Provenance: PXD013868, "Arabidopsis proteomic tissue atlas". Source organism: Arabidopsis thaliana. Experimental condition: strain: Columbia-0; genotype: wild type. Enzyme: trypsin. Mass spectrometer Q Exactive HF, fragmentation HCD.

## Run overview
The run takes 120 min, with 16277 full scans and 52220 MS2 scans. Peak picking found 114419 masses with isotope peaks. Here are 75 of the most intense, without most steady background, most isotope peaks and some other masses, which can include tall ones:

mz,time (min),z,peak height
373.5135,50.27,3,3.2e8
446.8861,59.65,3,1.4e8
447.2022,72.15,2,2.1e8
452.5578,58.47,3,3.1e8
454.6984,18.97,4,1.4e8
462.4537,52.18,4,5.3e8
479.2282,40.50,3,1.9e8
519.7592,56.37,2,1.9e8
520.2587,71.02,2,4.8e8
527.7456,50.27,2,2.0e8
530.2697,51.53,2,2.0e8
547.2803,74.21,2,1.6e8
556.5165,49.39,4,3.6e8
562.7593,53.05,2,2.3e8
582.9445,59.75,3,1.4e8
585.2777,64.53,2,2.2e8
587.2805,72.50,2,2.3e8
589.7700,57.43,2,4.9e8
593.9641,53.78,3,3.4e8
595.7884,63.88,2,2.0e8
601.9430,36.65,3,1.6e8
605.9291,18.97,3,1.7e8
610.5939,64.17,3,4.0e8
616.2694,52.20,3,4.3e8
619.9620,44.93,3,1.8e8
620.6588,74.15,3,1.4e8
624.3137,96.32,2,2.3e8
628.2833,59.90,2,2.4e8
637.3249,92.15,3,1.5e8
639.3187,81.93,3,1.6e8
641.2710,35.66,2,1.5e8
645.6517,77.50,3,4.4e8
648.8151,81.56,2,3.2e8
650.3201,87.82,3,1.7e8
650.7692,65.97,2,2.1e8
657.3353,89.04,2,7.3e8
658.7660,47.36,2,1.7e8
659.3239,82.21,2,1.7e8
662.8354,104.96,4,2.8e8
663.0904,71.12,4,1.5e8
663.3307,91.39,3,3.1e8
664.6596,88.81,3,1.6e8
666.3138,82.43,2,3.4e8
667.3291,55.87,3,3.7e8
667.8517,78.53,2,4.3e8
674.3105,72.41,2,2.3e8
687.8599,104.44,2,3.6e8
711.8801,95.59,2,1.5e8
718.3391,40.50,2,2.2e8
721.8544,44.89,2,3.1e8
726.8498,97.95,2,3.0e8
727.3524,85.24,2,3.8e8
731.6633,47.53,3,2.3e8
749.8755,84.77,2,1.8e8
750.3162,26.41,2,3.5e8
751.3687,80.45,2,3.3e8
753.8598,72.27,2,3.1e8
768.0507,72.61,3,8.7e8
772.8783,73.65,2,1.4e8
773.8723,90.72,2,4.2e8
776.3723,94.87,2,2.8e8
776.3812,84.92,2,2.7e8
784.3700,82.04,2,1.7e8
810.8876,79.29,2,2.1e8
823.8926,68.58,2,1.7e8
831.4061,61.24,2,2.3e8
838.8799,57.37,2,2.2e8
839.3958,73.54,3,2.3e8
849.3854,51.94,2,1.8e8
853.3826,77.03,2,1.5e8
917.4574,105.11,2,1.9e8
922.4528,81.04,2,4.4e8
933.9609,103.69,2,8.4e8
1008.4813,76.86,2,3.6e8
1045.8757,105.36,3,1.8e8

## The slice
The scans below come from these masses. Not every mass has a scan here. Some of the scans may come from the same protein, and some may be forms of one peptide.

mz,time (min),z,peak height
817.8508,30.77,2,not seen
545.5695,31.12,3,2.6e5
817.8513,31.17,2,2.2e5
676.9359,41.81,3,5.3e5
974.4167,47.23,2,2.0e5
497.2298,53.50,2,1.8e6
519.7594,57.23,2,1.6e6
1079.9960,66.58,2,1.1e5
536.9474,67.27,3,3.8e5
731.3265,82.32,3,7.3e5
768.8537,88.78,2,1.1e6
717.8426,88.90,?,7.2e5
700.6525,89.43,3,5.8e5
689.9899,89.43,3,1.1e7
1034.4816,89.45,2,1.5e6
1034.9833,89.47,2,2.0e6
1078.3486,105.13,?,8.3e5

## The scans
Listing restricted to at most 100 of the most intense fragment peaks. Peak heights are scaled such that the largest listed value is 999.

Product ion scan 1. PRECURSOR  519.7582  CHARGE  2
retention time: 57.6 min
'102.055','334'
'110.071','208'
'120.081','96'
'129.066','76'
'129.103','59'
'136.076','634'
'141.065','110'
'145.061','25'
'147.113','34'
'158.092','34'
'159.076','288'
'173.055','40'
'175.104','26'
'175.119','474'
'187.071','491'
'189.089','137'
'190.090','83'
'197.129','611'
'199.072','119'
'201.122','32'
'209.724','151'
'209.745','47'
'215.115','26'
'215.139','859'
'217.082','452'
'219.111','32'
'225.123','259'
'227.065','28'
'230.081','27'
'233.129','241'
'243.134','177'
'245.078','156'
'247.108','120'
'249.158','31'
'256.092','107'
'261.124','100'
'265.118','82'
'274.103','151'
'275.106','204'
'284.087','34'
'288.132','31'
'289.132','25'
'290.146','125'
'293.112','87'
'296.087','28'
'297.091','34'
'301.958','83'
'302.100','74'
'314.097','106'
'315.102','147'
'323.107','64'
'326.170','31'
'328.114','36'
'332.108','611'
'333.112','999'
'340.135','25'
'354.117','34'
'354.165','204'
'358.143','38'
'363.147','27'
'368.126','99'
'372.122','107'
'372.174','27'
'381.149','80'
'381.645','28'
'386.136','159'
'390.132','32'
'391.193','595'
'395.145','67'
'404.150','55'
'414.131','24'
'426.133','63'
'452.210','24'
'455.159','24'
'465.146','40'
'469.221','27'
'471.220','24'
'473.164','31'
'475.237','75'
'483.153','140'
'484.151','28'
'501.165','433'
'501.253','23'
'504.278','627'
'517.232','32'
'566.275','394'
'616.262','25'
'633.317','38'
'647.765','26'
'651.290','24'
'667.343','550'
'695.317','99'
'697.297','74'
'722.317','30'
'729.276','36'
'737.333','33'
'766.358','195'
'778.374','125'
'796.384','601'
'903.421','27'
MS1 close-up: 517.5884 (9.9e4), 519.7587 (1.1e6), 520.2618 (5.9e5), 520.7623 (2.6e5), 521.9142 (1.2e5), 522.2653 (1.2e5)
Ion assignments:
102.055,a1
136.076,Y immonium
158.092,y1-NH3
175.119,y1
215.139,a2
225.123,b2-H2O
243.134,b2
290.146,y2
354.165,b3-H2O
372.174,b3
391.193,y3
504.278,y4
517.232,b4-H2O
667.343,y5
778.374,y6-H2O
796.384,y6
Proposed peptides:
1. EIEYLTDR [confident, 99%]

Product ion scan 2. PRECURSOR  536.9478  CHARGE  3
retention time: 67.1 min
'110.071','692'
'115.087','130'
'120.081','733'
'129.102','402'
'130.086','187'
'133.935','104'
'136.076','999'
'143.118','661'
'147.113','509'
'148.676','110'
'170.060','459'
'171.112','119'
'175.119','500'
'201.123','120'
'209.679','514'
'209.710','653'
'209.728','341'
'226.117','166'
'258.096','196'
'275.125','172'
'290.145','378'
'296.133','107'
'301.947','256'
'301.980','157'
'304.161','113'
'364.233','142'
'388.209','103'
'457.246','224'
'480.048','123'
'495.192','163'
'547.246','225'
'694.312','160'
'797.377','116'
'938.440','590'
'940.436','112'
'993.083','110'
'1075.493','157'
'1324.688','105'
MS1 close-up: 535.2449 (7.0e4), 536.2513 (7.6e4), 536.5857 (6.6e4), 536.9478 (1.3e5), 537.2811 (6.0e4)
Ion assignments:
110.071,H immonium
120.081,F immonium
143.118,a2
171.112,b2
175.119,y1
304.161,y2
364.233,int. ILH
388.209,int. LHH
547.246,y5
694.312,y6
938.440,y8
1075.493,y9
Proposed peptides:
1. GLILHHPFFGGEER [confident, 99%]

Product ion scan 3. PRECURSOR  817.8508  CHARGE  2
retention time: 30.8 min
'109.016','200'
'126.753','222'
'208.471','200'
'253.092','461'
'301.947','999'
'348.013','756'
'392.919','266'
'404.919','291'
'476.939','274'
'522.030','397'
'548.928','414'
Ion assignments:
253.092,b2
Proposed peptides:
1. DHEYSNPTVGDGSEK [possible, 60%]

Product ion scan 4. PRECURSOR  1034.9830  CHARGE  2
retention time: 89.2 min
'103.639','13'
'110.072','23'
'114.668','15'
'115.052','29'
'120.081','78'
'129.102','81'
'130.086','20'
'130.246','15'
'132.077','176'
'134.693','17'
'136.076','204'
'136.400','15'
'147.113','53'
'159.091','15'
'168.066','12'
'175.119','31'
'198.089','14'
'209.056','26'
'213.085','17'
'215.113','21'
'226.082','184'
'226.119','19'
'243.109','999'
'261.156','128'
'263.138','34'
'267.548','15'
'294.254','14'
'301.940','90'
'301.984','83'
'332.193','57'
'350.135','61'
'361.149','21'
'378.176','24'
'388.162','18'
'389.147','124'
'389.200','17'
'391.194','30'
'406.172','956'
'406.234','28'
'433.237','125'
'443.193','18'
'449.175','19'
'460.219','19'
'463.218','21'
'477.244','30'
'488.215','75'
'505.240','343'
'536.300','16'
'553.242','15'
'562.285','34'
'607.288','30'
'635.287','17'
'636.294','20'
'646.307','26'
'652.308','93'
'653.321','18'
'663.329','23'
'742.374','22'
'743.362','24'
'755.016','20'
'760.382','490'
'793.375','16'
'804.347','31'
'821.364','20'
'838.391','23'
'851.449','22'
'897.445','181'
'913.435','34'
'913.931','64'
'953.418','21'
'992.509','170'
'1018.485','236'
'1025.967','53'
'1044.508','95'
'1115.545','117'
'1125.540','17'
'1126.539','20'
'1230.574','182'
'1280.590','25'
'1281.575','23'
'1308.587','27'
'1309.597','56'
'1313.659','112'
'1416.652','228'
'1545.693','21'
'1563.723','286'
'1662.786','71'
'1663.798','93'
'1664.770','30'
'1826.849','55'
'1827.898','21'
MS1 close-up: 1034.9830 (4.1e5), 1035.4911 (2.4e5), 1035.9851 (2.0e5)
Ion assignments:
110.072,H immonium
120.081,F immonium
129.102,y1-H2O
130.086,y1-NH3
136.076,Y immonium
147.113,y1
159.091,W immonium
215.113,a2
226.082,b2-NH3
243.109,b2
261.156,y2
263.138,int. YV
332.193,y3
378.176,a3
388.162,b3-H2O
389.147,b3-NH3
391.194,int. QYV
406.172,b3
433.237,y4
477.244,a4
488.215,b4-NH3
505.240,b4
562.285,y5
635.287,b5-NH3
636.294,b5-NH3 iso1
646.307,y6-NH3
652.308,b5
663.329,y6
742.374,y7-H2O
743.362,y7-NH3
760.382,y7
821.364,b6-NH3
838.391,b6
897.445,y8
913.435,y15^2
913.931,y15^2 iso1
953.418,b7
1025.967,precursor-NH3^2
1044.508,y9
1115.545,y10
1230.574,y11
1280.590,a10
1308.587,b10
1309.597,b10 iso1
1416.652,y12
1563.723,y13
1662.786,y14
1663.798,y14 iso1
Proposed peptides:
1. NQYVFWDAFHPTETANK at M+1 [confident, 99%]

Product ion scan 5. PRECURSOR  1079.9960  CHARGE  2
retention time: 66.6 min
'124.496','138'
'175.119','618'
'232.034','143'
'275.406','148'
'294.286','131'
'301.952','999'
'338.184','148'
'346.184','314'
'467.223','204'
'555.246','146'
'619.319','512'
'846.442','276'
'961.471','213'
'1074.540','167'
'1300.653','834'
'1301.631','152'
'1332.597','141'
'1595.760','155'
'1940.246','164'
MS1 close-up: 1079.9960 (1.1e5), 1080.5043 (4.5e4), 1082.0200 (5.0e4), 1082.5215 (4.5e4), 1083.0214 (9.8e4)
Ion assignments:
175.119,y1
346.184,y3
555.246,b6-H2O
619.319,y6
846.442,y9
961.471,y10
1300.653,y13
Proposed peptides:
1. GSLADENGDPELDGAVSSVGNR [probable, 90%]

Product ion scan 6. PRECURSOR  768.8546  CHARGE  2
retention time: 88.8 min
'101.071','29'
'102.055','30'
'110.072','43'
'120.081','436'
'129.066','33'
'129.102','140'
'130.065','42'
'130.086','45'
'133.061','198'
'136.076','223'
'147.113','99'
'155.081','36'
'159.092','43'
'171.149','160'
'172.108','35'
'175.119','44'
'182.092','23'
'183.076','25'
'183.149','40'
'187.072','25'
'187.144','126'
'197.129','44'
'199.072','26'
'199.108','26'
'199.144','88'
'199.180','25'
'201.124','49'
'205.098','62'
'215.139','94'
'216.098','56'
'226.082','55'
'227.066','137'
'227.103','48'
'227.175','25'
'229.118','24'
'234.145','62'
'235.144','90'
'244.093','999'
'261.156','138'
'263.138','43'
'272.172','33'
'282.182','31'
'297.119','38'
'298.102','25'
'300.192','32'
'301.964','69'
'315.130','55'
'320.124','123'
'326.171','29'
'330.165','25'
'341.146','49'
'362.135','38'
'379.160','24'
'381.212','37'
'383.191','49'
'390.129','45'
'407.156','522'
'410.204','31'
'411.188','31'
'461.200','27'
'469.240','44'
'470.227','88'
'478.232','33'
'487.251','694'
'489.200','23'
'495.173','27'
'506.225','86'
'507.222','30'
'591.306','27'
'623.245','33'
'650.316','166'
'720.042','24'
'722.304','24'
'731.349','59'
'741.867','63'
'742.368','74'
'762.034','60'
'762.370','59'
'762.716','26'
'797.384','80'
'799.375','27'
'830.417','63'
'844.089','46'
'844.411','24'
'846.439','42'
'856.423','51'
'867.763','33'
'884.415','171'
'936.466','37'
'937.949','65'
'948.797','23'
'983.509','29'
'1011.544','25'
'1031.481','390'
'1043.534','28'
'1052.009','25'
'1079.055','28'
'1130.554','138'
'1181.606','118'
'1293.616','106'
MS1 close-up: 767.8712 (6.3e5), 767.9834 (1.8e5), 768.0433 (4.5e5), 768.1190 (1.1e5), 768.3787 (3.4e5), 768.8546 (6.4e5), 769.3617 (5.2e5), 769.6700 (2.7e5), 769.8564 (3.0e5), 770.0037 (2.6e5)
Ion assignments:
101.071,Q immonium
102.055,E immonium
120.081,F immonium
129.102,y1-H2O
130.086,y1-NH3
136.076,Y immonium
147.113,y1
199.108,int. PE-CO
216.098,a2
226.082,b2-H2O
227.066,b2-NH3
227.103,int. PE
235.144,int. YV-CO
244.093,b2
261.156,y2
263.138,int. YV
341.146,int. PEN
379.160,a3
390.129,b3-NH3
407.156,b3
469.240,y4-H2O
470.227,y4-NH3
478.232,a4
487.251,y4
489.200,b4-NH3
506.225,b4
650.316,y5
797.384,y6
884.415,y7
1031.481,y8
1130.554,y9
1293.616,y10
Proposed peptides:
1. DQYVFSFYPENK [confident, 99%]

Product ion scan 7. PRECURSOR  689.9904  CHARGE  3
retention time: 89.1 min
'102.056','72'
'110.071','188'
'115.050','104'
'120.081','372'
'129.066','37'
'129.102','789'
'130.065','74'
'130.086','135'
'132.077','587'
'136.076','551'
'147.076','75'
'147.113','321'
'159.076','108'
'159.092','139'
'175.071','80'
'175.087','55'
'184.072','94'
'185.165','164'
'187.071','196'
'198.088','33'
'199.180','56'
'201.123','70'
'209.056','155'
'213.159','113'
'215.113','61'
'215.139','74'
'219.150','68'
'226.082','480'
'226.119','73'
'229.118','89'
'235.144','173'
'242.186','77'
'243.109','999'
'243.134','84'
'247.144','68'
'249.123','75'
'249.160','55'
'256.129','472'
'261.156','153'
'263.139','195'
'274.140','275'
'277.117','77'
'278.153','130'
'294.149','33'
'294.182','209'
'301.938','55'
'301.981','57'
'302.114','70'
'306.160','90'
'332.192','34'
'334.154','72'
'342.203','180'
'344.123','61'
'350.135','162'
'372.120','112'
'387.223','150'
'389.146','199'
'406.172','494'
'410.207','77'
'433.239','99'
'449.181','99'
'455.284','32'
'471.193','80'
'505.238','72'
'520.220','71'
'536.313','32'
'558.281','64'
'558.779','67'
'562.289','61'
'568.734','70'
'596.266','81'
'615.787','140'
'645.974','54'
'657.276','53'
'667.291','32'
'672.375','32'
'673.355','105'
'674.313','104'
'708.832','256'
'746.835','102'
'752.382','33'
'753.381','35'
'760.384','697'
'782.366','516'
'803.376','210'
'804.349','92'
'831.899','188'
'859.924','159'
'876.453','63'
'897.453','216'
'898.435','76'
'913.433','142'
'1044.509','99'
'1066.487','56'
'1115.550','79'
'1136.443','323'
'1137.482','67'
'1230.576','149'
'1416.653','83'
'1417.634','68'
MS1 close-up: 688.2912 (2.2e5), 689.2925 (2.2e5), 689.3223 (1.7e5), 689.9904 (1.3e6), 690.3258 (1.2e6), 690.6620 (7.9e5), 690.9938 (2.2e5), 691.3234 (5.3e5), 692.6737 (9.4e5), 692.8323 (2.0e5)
Ion assignments:
102.056,E immonium
110.071,H immonium
120.081,F immonium
129.102,y1-H2O
130.086,y1-NH3
136.076,Y immonium
147.113,y1
159.076,int. DA-CO
159.092,W immonium
187.071,int. DA
215.113,a2
219.150,int. VF-CO
226.082,b2-NH3
235.144,int. YV-CO
243.109,b2
247.144,int. VF
261.156,y2
263.139,int. YV
302.114,int. WD
306.160,int. FW-CO
332.192,y3
334.154,int. FW
389.146,b3-NH3
406.172,b3
410.207,int. YVF
433.239,y4
449.181,int. FWD
505.238,b4
520.220,int. FWDA
558.281,y10^2
558.779,y10^2 iso1
562.289,y5
615.787,y11^2
708.832,y12^2
760.384,y7
782.366,y13^2
831.899,y14^2
897.453,y8
913.433,y15^2
1044.509,y9
1115.550,y10
1230.576,y11
1416.653,y12
Proposed peptides:
1. NQYVFWDAFHPTETANK [confident, 99%]

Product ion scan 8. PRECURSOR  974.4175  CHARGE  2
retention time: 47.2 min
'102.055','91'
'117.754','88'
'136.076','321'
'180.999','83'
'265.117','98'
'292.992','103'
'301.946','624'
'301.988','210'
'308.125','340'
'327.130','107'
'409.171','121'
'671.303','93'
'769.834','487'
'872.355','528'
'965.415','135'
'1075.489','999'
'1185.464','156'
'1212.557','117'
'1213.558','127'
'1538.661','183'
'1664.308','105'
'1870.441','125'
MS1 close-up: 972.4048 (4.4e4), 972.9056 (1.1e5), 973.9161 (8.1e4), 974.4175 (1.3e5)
Ion assignments:
102.055,E immonium
136.076,Y immonium
265.117,int. YT
308.125,b3
327.130,int. PND
409.171,b4
769.834,y13^2
872.355,b8
965.415,precursor-NH3^2
1075.489,y9
1185.464,b11
1212.557,y10
1213.558,y10 iso1
1538.661,y13
Proposed peptides:
1. SGYTPNDHPSESEWNAR at M+1 [probable, 90%]

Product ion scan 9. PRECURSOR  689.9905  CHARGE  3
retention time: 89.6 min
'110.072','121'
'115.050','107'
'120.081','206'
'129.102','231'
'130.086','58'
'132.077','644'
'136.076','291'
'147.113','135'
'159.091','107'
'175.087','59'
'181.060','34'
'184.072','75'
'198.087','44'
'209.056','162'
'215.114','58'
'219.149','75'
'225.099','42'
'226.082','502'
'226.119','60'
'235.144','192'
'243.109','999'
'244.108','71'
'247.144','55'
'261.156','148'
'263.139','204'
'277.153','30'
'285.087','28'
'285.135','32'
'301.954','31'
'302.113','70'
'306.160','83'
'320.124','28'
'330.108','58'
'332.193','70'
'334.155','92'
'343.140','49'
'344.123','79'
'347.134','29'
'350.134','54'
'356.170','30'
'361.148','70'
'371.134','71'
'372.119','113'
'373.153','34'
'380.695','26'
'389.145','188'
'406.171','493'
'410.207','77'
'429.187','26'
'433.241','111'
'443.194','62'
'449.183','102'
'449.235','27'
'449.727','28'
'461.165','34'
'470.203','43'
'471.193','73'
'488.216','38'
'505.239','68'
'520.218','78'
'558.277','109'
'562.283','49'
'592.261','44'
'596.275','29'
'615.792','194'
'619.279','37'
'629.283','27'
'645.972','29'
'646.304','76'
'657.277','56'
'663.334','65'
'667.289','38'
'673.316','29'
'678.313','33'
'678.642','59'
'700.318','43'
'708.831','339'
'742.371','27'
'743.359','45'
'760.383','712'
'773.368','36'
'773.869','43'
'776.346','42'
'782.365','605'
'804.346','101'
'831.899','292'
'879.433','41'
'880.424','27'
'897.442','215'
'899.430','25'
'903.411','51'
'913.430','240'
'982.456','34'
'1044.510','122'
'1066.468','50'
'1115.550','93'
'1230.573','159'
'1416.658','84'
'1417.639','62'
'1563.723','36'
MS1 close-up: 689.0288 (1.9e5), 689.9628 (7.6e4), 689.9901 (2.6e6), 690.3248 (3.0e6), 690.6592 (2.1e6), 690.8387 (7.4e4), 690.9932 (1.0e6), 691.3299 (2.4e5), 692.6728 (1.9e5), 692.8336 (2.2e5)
Same precursor as scan 7. Shared peaks include scan 7's y10^2, y11, y11^2, y12, y12^2, y13^2, y14^2 and y15^2.
Ion assignments:
110.072,H immonium
120.081,F immonium
129.102,y1-H2O
130.086,y1-NH3
136.076,Y immonium
147.113,y1
159.091,W immonium
215.114,a2
219.149,int. VF-CO
225.099,b2-H2O
226.082,b2-NH3
235.144,int. YV-CO
243.109,b2
247.144,int. VF
261.156,y2
263.139,int. YV
285.135,int. FH
302.113,int. WD
306.160,int. FW-CO
332.193,y3
334.155,int. FW
356.170,int. AFH
373.153,int. WDA
380.695,y7^2
389.145,b3-NH3
406.171,b3
410.207,int. YVF
433.241,y4
449.183,int. FWD
488.216,b4-NH3
505.239,b4
520.218,int. FWDA
558.277,y10^2
562.283,y5
615.792,y11^2
646.304,y6-NH3
663.334,y6
700.318,y12-NH3^2
708.831,y12^2
742.371,y7-H2O
743.359,y7-NH3
760.383,y7
782.365,y13^2
831.899,y14^2
879.433,y8-H2O
897.442,y8
913.430,y15^2
1044.510,y9
1115.550,y10
1230.573,y11
1416.658,y12
1563.723,y13
Proposed peptides:
1. NQYVFWDAFHPTETANK [confident, 99%]

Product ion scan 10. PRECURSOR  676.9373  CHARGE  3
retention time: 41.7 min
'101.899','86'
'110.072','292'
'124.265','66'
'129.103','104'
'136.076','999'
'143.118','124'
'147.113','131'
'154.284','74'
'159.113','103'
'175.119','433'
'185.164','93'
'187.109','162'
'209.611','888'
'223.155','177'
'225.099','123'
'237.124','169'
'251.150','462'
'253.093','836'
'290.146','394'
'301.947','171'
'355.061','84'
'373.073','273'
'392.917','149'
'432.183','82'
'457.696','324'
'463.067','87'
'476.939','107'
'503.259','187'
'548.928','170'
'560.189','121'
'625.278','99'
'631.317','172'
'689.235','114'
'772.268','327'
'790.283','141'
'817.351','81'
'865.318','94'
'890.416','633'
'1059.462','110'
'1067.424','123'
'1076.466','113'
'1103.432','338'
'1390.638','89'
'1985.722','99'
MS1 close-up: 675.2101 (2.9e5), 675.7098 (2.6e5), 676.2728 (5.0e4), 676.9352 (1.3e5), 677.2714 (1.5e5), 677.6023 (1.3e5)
Ion assignments:
110.072,H immonium
136.076,Y immonium
175.119,y1
225.099,a2
253.093,b2
290.146,y2
503.259,y4
560.189,b4
631.317,y5
689.235,b5
772.268,b6-H2O
790.283,b6
Proposed peptides:
1. HDFC(cam)ETYGNNC(cam)QNVDR [confident, 99%]

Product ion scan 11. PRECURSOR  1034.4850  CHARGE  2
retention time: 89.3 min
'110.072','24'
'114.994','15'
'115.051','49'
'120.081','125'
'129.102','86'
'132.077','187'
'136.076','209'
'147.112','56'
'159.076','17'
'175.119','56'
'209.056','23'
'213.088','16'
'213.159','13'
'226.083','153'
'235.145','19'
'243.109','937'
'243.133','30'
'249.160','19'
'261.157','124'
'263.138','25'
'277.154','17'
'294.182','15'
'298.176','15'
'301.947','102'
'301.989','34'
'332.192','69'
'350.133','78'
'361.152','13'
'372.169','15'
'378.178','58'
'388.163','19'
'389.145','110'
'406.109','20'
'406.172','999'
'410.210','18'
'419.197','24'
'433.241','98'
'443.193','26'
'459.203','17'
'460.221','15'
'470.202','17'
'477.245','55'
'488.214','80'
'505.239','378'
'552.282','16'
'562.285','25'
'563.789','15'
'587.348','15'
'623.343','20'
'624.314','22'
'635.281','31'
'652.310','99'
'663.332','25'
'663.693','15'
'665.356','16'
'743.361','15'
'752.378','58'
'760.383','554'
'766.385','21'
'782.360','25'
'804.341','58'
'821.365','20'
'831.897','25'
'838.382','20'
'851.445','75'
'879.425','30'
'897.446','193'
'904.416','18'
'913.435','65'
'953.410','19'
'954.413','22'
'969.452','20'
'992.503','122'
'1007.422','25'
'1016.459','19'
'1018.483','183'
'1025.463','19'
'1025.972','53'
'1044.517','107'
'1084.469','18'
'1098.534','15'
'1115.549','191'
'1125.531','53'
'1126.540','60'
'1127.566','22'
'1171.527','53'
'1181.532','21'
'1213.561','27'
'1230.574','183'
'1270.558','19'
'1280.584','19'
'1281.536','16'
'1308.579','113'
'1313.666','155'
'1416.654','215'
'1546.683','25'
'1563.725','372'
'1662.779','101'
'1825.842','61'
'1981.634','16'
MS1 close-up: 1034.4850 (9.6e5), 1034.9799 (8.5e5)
The same neutral mass as scan 9, in a different charge state and at about the same time. Recurring here: scan 9's y9, y10, y11, y12, y13, y13^2, y14^2 and y15^2.
Ion assignments:
110.072,H immonium
120.081,F immonium
129.102,y1-H2O
136.076,Y immonium
147.112,y1
226.083,b2-NH3
235.145,int. YV-CO
243.109,b2
261.157,y2
263.138,int. YV
332.192,y3
378.178,a3
388.163,b3-H2O
389.145,b3-NH3
406.172,b3
410.210,int. YVF
433.241,y4
477.245,a4
488.214,b4-NH3
505.239,b4
562.285,y5
624.314,a5
635.281,b5-NH3
652.310,b5
663.332,y6
743.361,y7-NH3
760.383,y7
782.360,y13^2
821.365,b6-NH3
831.897,y14^2
838.382,b6
879.425,y8-H2O
897.446,y8
904.416,b15^2
913.435,y15^2
953.410,b7
954.413,b7 iso1
1007.422,b8-NH3
1025.463,precursor-H2O^2
1025.972,precursor-NH3^2
1044.517,y9
1098.534,y10-NH3
1115.549,y10
1171.527,b9
1213.561,y11-NH3
1230.574,y11
1280.584,a10
1308.579,b10
1416.654,y12
1546.683,y13-NH3
1563.725,y13
1662.779,y14
1825.842,y15
Proposed peptides:
1. NQYVFWDAFHPTETANK [confident, 99%]

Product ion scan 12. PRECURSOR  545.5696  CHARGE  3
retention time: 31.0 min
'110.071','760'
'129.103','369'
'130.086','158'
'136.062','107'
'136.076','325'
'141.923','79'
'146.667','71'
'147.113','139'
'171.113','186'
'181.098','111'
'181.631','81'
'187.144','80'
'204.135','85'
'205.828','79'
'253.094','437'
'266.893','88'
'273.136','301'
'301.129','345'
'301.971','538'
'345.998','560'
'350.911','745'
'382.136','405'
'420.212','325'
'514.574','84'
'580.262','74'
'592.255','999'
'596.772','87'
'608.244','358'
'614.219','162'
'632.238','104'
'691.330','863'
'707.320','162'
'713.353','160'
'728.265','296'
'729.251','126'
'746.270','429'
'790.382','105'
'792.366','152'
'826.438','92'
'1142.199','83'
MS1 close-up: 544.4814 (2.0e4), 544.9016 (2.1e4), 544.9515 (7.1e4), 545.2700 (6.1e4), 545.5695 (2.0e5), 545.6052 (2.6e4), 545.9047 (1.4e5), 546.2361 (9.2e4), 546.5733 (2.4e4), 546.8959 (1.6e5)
Ion assignments:
110.071,H immonium
129.103,y1-H2O
130.086,y1-NH3
136.076,Y immonium
147.113,y1
253.094,b2
382.136,b3
420.212,y4
592.255,y6
608.244,b11^2
614.219,b5-H2O
632.238,b5
691.330,y7
728.265,b6-H2O
729.251,b6-NH3
746.270,b6
792.366,y8
Proposed peptides:
1. DHEYSNPTVGDGSEK [confident, 99%]

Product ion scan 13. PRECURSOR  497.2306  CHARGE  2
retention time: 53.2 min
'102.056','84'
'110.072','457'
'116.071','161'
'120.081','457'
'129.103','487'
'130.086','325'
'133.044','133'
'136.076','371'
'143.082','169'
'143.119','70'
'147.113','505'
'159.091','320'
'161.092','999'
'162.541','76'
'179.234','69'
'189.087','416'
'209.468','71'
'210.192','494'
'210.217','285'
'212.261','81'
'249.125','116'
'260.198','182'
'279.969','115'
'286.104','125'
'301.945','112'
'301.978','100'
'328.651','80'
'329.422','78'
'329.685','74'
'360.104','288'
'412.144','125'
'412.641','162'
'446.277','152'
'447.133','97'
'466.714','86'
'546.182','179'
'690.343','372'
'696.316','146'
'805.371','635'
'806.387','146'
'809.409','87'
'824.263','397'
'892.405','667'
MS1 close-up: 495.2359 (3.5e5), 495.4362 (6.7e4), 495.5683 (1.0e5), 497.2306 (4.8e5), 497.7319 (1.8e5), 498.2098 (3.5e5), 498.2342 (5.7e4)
Ion assignments:
102.056,E immonium
129.103,y1-H2O
130.086,y1-NH3
147.113,y1
159.091,W immonium
161.092,a2
189.087,b2
260.198,y2
286.104,b3-H2O
360.104,int. DDE
446.277,y3
447.133,int. SDDE
546.182,int. DDEW
690.343,y5
805.371,y6
892.405,y7
Proposed peptides:
1. TSDDEWIK [confident, 99%]

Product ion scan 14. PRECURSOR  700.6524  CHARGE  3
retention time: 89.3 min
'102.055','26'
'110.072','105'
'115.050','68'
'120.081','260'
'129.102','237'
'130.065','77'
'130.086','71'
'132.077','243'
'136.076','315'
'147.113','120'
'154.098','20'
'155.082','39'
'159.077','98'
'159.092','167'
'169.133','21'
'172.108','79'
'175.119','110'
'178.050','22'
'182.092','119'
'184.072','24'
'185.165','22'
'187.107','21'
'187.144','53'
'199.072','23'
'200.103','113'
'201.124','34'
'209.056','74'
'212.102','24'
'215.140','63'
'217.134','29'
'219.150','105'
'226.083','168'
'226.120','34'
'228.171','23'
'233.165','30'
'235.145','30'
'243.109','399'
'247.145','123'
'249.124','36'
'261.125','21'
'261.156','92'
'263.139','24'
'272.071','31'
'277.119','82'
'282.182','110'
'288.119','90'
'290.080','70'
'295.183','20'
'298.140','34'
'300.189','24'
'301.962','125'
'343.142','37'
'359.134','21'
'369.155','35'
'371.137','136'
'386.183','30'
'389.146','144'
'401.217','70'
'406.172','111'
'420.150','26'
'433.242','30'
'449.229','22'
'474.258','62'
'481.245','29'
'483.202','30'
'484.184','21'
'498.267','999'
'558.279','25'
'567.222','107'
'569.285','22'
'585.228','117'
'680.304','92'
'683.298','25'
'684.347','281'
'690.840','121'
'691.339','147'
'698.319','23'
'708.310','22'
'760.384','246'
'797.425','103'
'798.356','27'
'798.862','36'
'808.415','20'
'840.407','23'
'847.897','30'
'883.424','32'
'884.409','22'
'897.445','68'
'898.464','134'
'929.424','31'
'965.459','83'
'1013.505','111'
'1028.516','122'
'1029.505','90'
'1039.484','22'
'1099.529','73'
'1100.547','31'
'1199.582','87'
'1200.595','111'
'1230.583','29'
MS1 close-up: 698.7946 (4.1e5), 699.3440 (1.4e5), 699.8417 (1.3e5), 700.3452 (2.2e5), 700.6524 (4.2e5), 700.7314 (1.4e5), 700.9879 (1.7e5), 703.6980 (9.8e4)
Against scan 11, this peptide measures about 31.98 Da heavier. The peaks in common include that scan's b2, b3, y1, y2, y4, y7, y8 and y11. Shifted by that mass, divided by the ion's charge: scan 11's y13^2 to 798.356, y14^2 to 847.897, y15^2 to 929.424.
Ion assignments:
102.055,E immonium
110.072,H immonium
120.081,F immonium
129.102,y1-H2O
130.086,y1-NH3
136.076,Y immonium
147.113,y1
159.092,W immonium
226.083,b2-NH3
243.109,b2
261.156,y2
389.146,b3-NH3
406.172,b3
433.242,y4
449.229,y8^2
558.279,y10^2
760.384,y7
798.356,y13^2
798.862,y13^2 iso1
847.897,y14^2
897.445,y8
929.424,y15^2
1230.583,y11
Proposed peptides:
1. NQYVFW(diox)DAFHPTETANK [probable, 85%]

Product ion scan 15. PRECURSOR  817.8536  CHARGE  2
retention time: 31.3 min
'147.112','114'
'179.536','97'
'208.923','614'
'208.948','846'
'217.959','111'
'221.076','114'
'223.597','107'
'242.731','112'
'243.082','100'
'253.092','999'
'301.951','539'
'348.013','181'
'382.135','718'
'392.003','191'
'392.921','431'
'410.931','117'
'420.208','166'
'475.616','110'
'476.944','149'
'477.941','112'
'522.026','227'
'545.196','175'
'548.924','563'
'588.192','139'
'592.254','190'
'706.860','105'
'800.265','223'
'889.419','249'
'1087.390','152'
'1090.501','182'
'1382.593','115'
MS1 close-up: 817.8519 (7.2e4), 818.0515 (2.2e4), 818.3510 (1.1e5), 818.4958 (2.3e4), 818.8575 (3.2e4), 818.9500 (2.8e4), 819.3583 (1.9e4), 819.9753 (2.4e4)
The same neutral mass as scan 12, in a different charge state and at about the same time. The peaks in common include scan 12's b2, b3, y1, y4 and y6.
Ion assignments:
147.112,y1
253.092,b2
382.135,b3
420.208,y4
545.196,b4
592.254,y6
889.419,y9
1090.501,y11
1382.593,y13
Proposed peptides:
1. DHEYSNPTVGDGSEK [confident, 99%]

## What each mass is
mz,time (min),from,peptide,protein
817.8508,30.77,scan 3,DHEYSNPTVGDGSEK (uncertain),"CXE20, if the peptide is right"
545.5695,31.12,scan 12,DHEYSNPTVGDGSEK,CXE20
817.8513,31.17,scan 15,DHEYSNPTVGDGSEK,CXE20
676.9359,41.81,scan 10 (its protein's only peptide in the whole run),HDFC(cam)ETYGNNC(cam)QNVDR,UPL6 (rests on one peptide)
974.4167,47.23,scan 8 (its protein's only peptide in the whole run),SGYTPNDHPSESEWNAR at M+1,GSH2 (rests on one peptide)
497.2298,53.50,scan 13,TSDDEWIK,CXE20
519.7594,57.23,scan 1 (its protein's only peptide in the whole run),EIEYLTDR,PMDH1 (rests on one peptide)
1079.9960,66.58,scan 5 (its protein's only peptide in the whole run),GSLADENGDPELDGAVSSVGNR,ELKS/Rab6-interacting/CAST family protein (F4JHW4) (rests on one peptide)
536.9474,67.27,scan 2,GLILHHPFFGGEER,CXE20
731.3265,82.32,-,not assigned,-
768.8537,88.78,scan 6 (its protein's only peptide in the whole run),DQYVFSFYPENK,RGLG3 (rests on one peptide)
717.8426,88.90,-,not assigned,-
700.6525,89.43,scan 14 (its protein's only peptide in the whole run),NQYVFW(diox)DAFHPTETANK,GLIP7 (rests on one peptide)
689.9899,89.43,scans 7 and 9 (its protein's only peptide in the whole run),NQYVFWDAFHPTETANK,GLIP7 (rests on one peptide)
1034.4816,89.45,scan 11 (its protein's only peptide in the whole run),NQYVFWDAFHPTETANK,GLIP7 (rests on one peptide)
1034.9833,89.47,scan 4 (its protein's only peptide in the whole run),NQYVFWDAFHPTETANK at M+1,GLIP7 (rests on one peptide)
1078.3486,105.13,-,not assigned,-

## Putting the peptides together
- Scans 2, 12, 13 and 15: 3 peptides of Carboxylesterase 20 (CXE20, Q9LVB8). These scans cover residues 145-152, 193-206 and 239-253 of its 327 residues. Scan 3 may belong here too.